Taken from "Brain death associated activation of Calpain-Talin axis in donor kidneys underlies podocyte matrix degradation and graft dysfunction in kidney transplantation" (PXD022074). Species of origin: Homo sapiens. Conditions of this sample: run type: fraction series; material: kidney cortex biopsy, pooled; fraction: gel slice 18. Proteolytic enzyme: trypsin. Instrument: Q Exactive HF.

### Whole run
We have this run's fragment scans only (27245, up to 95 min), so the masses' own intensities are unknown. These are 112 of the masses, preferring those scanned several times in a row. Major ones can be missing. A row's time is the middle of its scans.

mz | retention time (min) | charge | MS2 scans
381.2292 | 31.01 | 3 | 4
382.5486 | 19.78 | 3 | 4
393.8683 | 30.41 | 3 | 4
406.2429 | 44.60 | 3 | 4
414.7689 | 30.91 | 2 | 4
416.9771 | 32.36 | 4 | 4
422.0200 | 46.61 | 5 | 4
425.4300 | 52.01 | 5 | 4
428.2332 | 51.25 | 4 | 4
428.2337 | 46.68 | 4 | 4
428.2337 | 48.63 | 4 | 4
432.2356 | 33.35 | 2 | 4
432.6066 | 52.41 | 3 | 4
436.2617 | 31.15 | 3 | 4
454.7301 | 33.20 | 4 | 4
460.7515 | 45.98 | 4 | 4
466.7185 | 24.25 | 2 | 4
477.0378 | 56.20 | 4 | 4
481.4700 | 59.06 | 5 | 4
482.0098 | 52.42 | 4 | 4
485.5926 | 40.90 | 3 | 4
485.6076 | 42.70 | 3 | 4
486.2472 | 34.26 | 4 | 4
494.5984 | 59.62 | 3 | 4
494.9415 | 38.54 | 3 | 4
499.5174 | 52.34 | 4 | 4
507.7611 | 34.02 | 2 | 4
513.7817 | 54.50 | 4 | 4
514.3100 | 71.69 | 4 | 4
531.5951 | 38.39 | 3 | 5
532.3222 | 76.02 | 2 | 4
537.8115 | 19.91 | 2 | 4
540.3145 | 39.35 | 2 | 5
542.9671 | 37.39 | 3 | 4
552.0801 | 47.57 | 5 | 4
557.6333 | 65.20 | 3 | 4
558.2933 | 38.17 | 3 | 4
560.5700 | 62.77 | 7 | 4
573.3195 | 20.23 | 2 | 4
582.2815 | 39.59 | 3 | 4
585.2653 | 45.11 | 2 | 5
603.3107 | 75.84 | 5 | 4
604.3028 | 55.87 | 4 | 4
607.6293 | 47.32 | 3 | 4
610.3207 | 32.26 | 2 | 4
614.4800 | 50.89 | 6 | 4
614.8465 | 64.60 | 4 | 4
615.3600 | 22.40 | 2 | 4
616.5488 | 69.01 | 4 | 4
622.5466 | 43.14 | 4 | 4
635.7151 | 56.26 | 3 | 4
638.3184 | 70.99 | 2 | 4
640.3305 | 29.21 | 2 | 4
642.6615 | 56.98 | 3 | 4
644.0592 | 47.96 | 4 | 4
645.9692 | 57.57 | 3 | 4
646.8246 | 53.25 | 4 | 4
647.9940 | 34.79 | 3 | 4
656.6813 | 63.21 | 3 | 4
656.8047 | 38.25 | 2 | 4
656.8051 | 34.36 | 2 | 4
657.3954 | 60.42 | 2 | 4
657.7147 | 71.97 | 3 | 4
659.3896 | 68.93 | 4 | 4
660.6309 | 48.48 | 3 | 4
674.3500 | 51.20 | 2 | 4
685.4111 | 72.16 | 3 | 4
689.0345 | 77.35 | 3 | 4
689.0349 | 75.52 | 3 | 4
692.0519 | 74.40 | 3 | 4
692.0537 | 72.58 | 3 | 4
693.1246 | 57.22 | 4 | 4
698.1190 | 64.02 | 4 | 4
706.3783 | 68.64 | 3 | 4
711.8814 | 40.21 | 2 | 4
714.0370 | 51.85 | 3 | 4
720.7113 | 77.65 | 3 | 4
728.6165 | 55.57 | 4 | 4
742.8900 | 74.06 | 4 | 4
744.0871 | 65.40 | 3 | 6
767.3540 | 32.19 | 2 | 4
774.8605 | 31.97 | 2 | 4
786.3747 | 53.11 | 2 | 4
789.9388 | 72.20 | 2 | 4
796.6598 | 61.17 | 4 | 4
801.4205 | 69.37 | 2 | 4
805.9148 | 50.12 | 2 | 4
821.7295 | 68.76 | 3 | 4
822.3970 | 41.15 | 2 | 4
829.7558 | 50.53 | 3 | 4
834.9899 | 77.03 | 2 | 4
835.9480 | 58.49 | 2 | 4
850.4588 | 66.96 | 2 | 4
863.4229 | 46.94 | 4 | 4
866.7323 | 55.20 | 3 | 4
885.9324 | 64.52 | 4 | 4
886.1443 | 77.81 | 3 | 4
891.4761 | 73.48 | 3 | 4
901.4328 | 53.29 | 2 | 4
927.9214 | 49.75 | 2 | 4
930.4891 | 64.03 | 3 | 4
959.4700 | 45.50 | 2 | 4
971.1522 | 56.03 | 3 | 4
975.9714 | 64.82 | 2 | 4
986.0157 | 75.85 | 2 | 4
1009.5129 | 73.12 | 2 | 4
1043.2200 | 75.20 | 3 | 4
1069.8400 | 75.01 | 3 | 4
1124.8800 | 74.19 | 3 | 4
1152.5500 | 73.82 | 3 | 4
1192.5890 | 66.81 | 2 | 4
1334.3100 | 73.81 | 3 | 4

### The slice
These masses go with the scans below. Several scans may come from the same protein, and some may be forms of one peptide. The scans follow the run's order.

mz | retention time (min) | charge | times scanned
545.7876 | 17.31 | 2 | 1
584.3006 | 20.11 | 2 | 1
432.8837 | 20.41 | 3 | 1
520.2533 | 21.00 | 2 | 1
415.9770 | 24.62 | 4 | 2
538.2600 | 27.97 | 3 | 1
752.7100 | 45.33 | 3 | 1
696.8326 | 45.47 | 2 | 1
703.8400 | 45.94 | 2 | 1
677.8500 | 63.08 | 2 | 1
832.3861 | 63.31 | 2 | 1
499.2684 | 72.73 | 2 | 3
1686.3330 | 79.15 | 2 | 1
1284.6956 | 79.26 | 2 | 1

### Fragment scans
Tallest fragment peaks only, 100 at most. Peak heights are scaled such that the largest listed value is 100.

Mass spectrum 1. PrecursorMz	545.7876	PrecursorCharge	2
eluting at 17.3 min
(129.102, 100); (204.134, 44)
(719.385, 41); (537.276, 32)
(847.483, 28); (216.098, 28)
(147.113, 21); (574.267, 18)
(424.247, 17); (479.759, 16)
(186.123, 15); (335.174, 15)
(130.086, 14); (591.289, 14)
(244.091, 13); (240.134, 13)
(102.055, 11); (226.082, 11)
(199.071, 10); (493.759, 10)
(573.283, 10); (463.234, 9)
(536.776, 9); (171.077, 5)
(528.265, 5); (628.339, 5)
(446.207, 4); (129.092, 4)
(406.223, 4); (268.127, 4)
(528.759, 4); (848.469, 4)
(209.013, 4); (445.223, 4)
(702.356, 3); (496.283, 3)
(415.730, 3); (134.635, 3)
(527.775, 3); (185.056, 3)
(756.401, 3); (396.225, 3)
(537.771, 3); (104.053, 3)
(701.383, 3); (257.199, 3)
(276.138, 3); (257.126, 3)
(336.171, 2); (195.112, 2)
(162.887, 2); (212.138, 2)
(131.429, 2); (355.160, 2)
Interpreted peaks:
- 147.113: y1
- 204.134: y2
- 335.174: y3
- 463.234: y4
- 591.289: y5
- 719.385: y6
- 847.483: y7
- 424.247: y7^2
- 244.091: b2
- 628.339: b5
- 756.401: b6
- 129.102: y1-H2O
- 130.086: y1-NH3
- 186.123: y2-H2O
- 445.223: y4-H2O
- 446.207: y4-NH3
- 574.267: y5-NH3
- 702.356: y6-NH3
- 415.730: y7-NH3^2
- 479.759: y8-H2O^2
- 226.082: b2-H2O
- 355.160: b3-NH3
- 216.098: a2
- 536.776: p-H2O^2
- 537.276: p-NH3^2
- 257.126: internal-QQ
- 257.199: internal-KK
- 102.055: imm(E)
- 104.053: imm(M)
Best candidate: NEKKQQMGK (0.99)
Source protein: 14-3-3 protein beta/alpha (YWHAB, P31946)

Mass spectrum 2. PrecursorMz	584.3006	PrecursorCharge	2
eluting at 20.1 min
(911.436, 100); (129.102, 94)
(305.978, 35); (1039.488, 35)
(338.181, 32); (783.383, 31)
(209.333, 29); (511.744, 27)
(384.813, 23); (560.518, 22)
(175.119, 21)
Interpreted peaks:
- 175.119: y1
- 338.181: y2
- 783.383: y6
- 911.436: y7
- 1039.488: y8
- 511.744: y8-NH3^2
Best candidate: KQQMGKEYR (0.99)
Source protein: 14-3-3 protein beta/alpha (YWHAB, P31946)

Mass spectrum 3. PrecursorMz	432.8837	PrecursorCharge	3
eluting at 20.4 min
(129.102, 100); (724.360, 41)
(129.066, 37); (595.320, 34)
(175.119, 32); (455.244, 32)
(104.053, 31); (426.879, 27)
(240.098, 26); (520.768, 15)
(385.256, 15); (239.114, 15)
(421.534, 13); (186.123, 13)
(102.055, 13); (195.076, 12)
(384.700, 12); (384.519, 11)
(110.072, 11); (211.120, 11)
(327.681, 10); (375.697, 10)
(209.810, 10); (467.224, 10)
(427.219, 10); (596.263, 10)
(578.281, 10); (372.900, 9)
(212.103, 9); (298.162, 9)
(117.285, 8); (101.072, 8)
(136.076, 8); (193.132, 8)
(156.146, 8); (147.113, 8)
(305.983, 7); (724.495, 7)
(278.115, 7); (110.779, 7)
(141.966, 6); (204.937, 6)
Interpreted peaks:
- 147.113: y1
- 595.320: y4
- 298.162: y4^2
- 724.360: y5
- 455.244: y7^2
- 520.768: y8^2
- 129.102: y1-H2O
- 239.114: b2-H2O
- 240.098: b2-NH3
- 101.072: a1
- 426.879: p-H2O^3
- 102.055: imm(E)
- 104.053: imm(M)
- 136.076: imm(Y)
Best candidate: QQMGKEYREK (0.99)
Source protein: 14-3-3 protein beta/alpha (YWHAB, P31946)

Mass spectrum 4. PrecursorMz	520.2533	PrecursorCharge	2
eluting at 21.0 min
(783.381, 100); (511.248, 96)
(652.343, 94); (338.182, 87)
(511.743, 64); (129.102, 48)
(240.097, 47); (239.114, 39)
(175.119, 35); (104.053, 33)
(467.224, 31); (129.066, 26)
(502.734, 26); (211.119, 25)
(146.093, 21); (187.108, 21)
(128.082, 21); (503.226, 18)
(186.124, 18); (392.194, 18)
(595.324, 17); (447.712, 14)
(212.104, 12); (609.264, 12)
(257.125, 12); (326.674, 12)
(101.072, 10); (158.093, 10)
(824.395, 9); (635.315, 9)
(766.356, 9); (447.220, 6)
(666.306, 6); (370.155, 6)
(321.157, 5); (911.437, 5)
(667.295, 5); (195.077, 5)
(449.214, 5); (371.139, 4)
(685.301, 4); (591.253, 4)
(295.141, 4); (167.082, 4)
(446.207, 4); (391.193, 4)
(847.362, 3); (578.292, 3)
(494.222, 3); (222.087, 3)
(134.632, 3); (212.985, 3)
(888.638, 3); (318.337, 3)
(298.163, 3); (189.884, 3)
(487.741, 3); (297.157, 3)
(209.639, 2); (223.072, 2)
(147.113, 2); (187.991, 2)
Against scan 2, the neutral mass is about 128.09 Da lighter. The peaks in common include that scan's y1, y2, y6 and y7.
Interpreted peaks:
- 175.119: y1
- 338.182: y2
- 467.224: y3
- 595.324: y4
- 298.163: y4^2
- 652.343: y5
- 326.674: y5^2
- 783.381: y6
- 392.194: y6^2
- 911.437: y7
- 257.125: b2
- 158.093: y1-NH3
- 321.157: y2-NH3
- 449.214: y3-H2O
- 578.292: y4-NH3
- 635.315: y5-NH3
- 766.356: y6-NH3
- 447.220: y7-H2O^2
- 447.712: y7-NH3^2
- 239.114: b2-H2O
- 240.097: b2-NH3
- 370.155: b3-H2O
- 371.139: b3-NH3
- 685.301: b6-NH3
- 101.072: a1
- 511.248: p-H2O^2
- 511.743: p-NH3^2
- 186.124: internal-GK
- 446.207: internal-MGKE
- 104.053: imm(M)
Best candidate: QQMGKEYR (0.99)
Source protein: 14-3-3 protein beta/alpha (YWHAB, P31946)

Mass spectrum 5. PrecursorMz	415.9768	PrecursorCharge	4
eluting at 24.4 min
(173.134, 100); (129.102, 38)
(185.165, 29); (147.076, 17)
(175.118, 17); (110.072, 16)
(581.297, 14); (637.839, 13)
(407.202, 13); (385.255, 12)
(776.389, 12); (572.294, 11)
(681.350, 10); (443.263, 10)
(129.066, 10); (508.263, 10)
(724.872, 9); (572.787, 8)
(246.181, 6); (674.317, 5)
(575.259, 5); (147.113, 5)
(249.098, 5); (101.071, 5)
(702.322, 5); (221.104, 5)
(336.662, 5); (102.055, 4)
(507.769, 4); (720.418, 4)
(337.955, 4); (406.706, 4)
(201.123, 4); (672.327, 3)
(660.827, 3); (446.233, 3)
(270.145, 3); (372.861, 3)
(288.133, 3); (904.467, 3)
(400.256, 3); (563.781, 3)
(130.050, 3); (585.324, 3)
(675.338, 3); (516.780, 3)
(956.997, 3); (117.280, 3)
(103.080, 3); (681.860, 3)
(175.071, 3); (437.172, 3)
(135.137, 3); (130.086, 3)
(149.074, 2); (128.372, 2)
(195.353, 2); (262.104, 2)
Interpreted peaks:
- 147.113: y1
- 675.338: y5
- 776.389: y6
- 904.467: y7
- 516.780: y8^2
- 581.297: y9^2
- 637.839: y10^2
- 681.350: y11^2
- 724.872: y12^2
- 443.263: b8^2
- 129.102: y1-H2O
- 130.086: y1-NH3
- 507.769: y8-H2O^2
- 508.263: y8-NH3^2
- 572.294: y9-H2O^2
- 572.787: y9-NH3^2
- 185.165: a2
- 101.071: imm(Q)
- 102.055: imm(E)
Best candidate: VISSIEQKTERNEK (0.99)
Source protein: 14-3-3 protein beta/alpha (YWHAB, P31946)

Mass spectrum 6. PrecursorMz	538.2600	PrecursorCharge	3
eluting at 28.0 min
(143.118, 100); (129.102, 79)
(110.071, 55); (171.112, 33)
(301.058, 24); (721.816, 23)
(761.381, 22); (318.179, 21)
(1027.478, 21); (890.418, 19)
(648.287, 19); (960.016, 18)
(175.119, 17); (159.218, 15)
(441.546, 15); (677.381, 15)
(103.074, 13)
Interpreted peaks:
- 175.119: y1
- 318.179: y2
- 648.287: y5
- 761.381: y6
- 890.418: y7
- 1027.478: y8
- 721.816: y12^2
- 171.112: b2
- 143.118: a2
- 110.071: imm(H)
Best candidate: AVTEQGHELSNEE[+14.0157]R (0.70); else AVTEQGHELSNE[+14.0157]ER (0.20)
The doubt is over which residue is modified.
Source protein: 14-3-3 protein beta/alpha (YWHAB, P31946)

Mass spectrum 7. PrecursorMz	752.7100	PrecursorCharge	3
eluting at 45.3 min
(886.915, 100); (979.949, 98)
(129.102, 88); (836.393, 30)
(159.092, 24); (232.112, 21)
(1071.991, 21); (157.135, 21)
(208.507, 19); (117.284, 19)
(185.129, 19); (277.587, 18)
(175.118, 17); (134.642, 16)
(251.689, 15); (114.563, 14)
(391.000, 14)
Interpreted peaks:
- 175.118: y1
- 836.393: y14^2
- 886.915: y15^2
- 979.949: y16^2
- 185.129: b2
- 157.135: a2
- 159.092: imm(W)
Best candidate: IAIWTTEC[+57.0215]ENREAVTHIGR (0.90)
Source protein: Eukaryotic translation initiation factor 4E (EIF4E, P06730)

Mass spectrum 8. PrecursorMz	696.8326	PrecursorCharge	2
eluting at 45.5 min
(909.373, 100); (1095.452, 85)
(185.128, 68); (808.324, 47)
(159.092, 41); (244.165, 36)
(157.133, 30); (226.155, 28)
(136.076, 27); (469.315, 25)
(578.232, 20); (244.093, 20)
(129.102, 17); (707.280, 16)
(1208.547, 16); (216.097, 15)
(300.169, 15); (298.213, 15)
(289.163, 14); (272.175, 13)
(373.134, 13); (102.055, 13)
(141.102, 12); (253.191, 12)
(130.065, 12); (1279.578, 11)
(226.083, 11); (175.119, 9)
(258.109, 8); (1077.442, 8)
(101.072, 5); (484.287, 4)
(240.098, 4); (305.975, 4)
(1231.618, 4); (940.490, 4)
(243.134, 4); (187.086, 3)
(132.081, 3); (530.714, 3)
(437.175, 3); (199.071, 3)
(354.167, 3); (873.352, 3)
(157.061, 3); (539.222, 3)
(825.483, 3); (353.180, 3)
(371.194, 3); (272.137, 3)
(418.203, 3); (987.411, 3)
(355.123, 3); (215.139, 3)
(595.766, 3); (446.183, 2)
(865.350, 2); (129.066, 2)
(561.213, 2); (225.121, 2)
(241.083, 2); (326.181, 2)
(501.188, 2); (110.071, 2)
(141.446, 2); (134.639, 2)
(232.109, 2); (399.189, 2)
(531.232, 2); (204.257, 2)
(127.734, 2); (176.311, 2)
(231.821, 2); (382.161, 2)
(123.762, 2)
Interpreted peaks:
- 175.119: y1
- 289.163: y2
- 418.203: y3
- 578.232: y4
- 707.280: y5
- 808.324: y6
- 909.373: y7
- 1095.452: y8
- 1208.547: y9
- 1279.578: y10
- 185.128: b2
- 298.213: b3
- 484.287: b4
- 272.137: y2-NH3
- 561.213: y4-NH3
- 446.183: y7-H2O^2
- 1077.442: y8-H2O
- 539.222: y8-H2O^2
- 595.766: y9-H2O^2
- 157.133: a2
- 216.097: internal-EN-CO
- 226.083: internal-EN-H2O
- 244.093: internal-EN
- 272.175: internal-IW-CO
- 300.169: internal-IW
- 102.055: imm(E)
- 159.092: imm(W)
Best candidate: IAIWTTEC[+57.0215]ENR (0.99)
Source protein: Eukaryotic translation initiation factor 4E (EIF4E, P06730)

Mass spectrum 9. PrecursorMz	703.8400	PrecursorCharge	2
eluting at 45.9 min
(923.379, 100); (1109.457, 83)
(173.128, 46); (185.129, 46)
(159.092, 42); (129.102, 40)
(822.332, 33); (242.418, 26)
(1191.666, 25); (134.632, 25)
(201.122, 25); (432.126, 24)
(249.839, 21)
Interpreted peaks:
- 822.332: y6
- 923.379: y7
- 1109.457: y8
- 185.129: b2
- 159.092: imm(W)
Best candidate: IAIWTTE[+14.0157]C[+57.0215]ENR (0.20); else IAIWTTEC[+57.0215]E[+14.0157]NR (0.20)
The doubt is over which residue is modified.
Source protein: Eukaryotic translation initiation factor 4E (EIF4E, P06730), if the peptide is right

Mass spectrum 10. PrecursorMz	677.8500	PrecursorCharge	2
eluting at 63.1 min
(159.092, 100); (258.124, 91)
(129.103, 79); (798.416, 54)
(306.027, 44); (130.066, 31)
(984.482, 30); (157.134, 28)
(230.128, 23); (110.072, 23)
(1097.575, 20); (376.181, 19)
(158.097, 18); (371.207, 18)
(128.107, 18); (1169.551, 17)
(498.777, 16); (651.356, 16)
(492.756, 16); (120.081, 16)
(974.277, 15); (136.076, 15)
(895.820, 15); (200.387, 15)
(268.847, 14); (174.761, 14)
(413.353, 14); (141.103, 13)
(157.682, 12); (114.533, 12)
Interpreted peaks:
- 376.181: y3
- 651.356: y5
- 798.416: y6
- 984.482: y7
- 492.756: y7^2
- 1097.575: y8
- 258.124: b2
- 371.207: b3
- 129.103: y1-H2O
- 230.128: a2
- 120.081: imm(F)
- 159.092: imm(W)
Best candidate: WALWFFKNDK (0.99)
Source protein: Eukaryotic translation initiation factor 4E (EIF4E, P06730)

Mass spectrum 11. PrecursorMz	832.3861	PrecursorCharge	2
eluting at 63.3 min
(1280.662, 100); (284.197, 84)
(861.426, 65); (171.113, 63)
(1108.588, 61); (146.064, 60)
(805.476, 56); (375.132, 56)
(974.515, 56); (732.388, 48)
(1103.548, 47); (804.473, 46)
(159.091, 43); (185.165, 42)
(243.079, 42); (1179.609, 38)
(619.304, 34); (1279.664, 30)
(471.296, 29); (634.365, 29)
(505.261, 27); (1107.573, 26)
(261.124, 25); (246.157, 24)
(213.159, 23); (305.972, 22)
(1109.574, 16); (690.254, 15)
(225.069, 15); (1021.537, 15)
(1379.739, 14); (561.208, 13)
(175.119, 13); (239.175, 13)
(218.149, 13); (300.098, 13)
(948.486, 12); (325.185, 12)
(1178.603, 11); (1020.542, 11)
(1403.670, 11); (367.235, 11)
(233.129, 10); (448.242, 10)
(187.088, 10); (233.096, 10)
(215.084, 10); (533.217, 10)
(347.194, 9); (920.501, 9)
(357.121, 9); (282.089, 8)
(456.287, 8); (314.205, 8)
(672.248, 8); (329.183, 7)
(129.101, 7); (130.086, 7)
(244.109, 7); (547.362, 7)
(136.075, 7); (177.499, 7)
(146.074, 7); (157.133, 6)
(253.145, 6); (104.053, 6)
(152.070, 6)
Interpreted peaks:
- 218.149: y2
- 347.194: y3
- 448.242: y4
- 505.261: y5
- 619.304: y6
- 732.388: y7
- 861.426: y8
- 974.515: y9
- 1103.548: y10
- 1403.670: y13
- 375.132: b4
- 561.208: b5
- 690.254: b6
- 129.101: y1-H2O
- 130.086: y1-NH3
- 329.183: y3-H2O
- 243.079: b2-H2O
- 300.098: b3-H2O
- 357.121: b4-H2O
- 672.248: b6-H2O
- 146.064: a1
- 233.096: a2
- 533.217: a5
- 104.053: imm(M)
- 159.091: imm(W)
Best candidate: [+42.0106]-MSGGWELELNGTEAK (0.85)
Source protein: Complement component 1 Q subcomponent-binding protein, mitochondrial (C1QBP, Q07021)

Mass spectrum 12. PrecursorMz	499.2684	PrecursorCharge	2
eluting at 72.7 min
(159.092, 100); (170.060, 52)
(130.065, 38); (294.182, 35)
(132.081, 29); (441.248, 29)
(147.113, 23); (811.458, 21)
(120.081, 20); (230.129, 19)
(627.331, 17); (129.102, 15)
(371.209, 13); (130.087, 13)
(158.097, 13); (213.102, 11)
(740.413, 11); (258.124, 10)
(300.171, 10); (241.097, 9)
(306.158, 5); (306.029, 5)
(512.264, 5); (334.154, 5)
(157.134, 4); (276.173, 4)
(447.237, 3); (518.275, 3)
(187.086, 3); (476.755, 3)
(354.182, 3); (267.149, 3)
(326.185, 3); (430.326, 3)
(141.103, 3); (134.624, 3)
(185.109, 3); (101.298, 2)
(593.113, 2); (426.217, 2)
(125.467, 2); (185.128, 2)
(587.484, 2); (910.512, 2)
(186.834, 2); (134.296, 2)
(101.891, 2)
Relative to scan 10, the neutral mass is about 357.16 Da lighter. Recurring here: scan 10's b2 and b3. Moved by the same mass: scan 10's y6 to 441.248 (y3 here), y7 to 627.331 (y4 here), y8 to 740.413 (y5 here).
Interpreted peaks:
- 147.113: y1
- 294.182: y2
- 441.248: y3
- 627.331: y4
- 740.413: y5
- 811.458: y6
- 258.124: b2
- 371.209: b3
- 129.102: y1-H2O
- 130.087: y1-NH3
- 276.173: y2-H2O
- 230.129: a2
- 157.134: internal-AL-CO
- 185.128: internal-AL
- 300.171: internal-LW
- 306.158: internal-WF-CO
- 334.154: internal-WF
- 447.237: internal-LWF
- 518.275: internal-ALWF
- 120.081: imm(F)
- 159.092: imm(W)
Best candidate: WALWFFK (0.99)
Source protein: Eukaryotic translation initiation factor 4E (EIF4E, P06730) (or a close relative)

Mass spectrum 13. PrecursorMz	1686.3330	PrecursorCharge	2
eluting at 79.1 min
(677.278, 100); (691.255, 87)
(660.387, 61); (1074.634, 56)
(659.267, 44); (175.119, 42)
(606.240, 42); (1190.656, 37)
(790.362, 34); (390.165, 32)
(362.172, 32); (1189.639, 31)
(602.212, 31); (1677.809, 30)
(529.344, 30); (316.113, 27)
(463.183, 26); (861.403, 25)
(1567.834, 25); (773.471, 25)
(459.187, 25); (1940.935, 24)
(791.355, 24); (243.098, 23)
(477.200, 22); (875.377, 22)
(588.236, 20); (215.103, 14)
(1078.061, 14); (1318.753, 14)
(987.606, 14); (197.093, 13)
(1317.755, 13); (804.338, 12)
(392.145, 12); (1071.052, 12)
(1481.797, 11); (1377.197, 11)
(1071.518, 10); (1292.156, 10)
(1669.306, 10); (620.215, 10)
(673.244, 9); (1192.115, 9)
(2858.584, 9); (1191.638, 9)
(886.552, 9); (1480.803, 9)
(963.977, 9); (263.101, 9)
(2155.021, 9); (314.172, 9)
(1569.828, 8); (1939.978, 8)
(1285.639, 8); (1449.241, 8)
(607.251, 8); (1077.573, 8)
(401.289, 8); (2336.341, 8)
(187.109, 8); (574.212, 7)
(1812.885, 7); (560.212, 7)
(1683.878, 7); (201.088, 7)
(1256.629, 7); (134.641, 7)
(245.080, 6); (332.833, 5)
Interpreted peaks:
- 175.119: y1
- 401.289: y3
- 529.344: y4
- 660.387: y5
- 773.471: y6
- 886.552: y7
- 987.606: y8
- 1074.634: y9
- 1189.639: y10
- 1317.755: y11
- 1480.803: y12
- 1567.834: y13
- 1939.978: y16
- 1077.573: y18^2
- 1191.638: y20^2
- 215.103: b2
- 362.172: b3
- 477.200: b4
- 606.240: b5
- 677.278: b6
- 790.362: b7
- 861.403: b8
- 197.093: b2-H2O
- 459.187: b4-H2O
- 588.236: b5-H2O
- 659.267: b6-H2O
- 187.109: a2
- 1677.809: p-NH3^2
- 201.088: internal-EA
- 263.101: internal-FD
- 314.172: internal-EAI
- 316.113: internal-DEA
- 392.145: internal-FDE
- 463.183: internal-AFDE
- 1318.753: y11 13C
- 1481.797: y12 13C
Best candidate: [+42.0106]-TAFDEAIAELDTLNEESYKDSTLIMQLLR (0.90)
Source protein: 14-3-3 protein beta/alpha (YWHAB, P31946)

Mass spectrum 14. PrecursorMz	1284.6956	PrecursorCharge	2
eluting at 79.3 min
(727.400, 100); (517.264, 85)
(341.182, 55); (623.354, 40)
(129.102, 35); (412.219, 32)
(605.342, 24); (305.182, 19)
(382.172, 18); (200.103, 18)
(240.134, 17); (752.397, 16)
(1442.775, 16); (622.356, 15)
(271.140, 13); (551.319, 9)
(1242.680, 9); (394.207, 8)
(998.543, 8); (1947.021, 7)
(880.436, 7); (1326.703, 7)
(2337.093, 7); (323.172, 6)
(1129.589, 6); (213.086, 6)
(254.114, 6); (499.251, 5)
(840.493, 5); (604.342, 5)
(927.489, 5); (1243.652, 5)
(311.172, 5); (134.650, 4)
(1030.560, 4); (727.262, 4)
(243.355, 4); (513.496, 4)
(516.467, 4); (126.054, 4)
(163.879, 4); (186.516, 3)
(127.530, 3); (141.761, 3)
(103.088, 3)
Interpreted peaks:
- 305.182: y3
- 517.264: y5
- 727.400: y7
- 840.493: y8
- 998.543: y10
- 1129.589: y11
- 1242.680: y12
- 1442.775: y14
- 254.114: b3
- 382.172: b4
- 623.354: b6
- 752.397: b7
- 880.436: b8
- 1326.703: b12
- 499.251: y5-H2O
- 605.342: b6-H2O
- 200.103: internal-AQ
- 213.086: internal-PD
- 271.140: internal-AAQ
- 341.182: internal-PDK
- 412.219: internal-PDKA
- 551.319: internal-PLPDK
- 622.356: internal-PLPDKA
Best candidate: [-17.0265]-QAAQKLEQFVSILMASIPLPDKAS (0.99)
Source protein: Purine nucleoside phosphorylase (PNP, P00491)

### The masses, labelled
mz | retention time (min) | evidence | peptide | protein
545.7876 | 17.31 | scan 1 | NEKKQQMGK | YWHAB
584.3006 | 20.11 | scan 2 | KQQMGKEYR | YWHAB
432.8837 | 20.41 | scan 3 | QQMGKEYREK | YWHAB
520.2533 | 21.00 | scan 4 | QQMGKEYR | YWHAB
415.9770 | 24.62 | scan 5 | VISSIEQKTERNEK | YWHAB
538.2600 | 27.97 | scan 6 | AVTEQGHELSNEE[+14.0157]R (site uncertain) | YWHAB
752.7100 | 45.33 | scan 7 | IAIWTTEC[+57.0215]ENREAVTHIGR | EIF4E
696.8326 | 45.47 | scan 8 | IAIWTTEC[+57.0215]ENR | EIF4E
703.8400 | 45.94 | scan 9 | IAIWTTE[+14.0157]C[+57.0215]ENR (only a guess) | EIF4E, if the peptide is right
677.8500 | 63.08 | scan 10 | WALWFFKNDK | EIF4E
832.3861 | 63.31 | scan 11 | [+42.0106]-MSGGWELELNGTEAK | C1QBP
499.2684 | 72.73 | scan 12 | WALWFFK | EIF4E (or a close relative)
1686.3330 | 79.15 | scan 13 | [+42.0106]-TAFDEAIAELDTLNEESYKDSTLIMQLLR | YWHAB
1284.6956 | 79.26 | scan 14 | [-17.0265]-QAAQKLEQFVSILMASIPLPDKAS | PNP

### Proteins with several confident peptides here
- Scans 1, 2, 3, 4, 5, 6 and 13: 7 peptides of 14-3-3 protein beta/alpha (YWHAB, P31946). These scans cover residues 30-43, 63-87 and 196-224 of its 246 residues.
- Scans 7, 8, 10 and 12: 4 peptides of Eukaryotic translation initiation factor 4E (EIF4E, P06730). These scans cover residues 43-52 and 163-181 of its 217 residues. 1 of the peptides could also come from a close relative. Scan 9 may belong here too.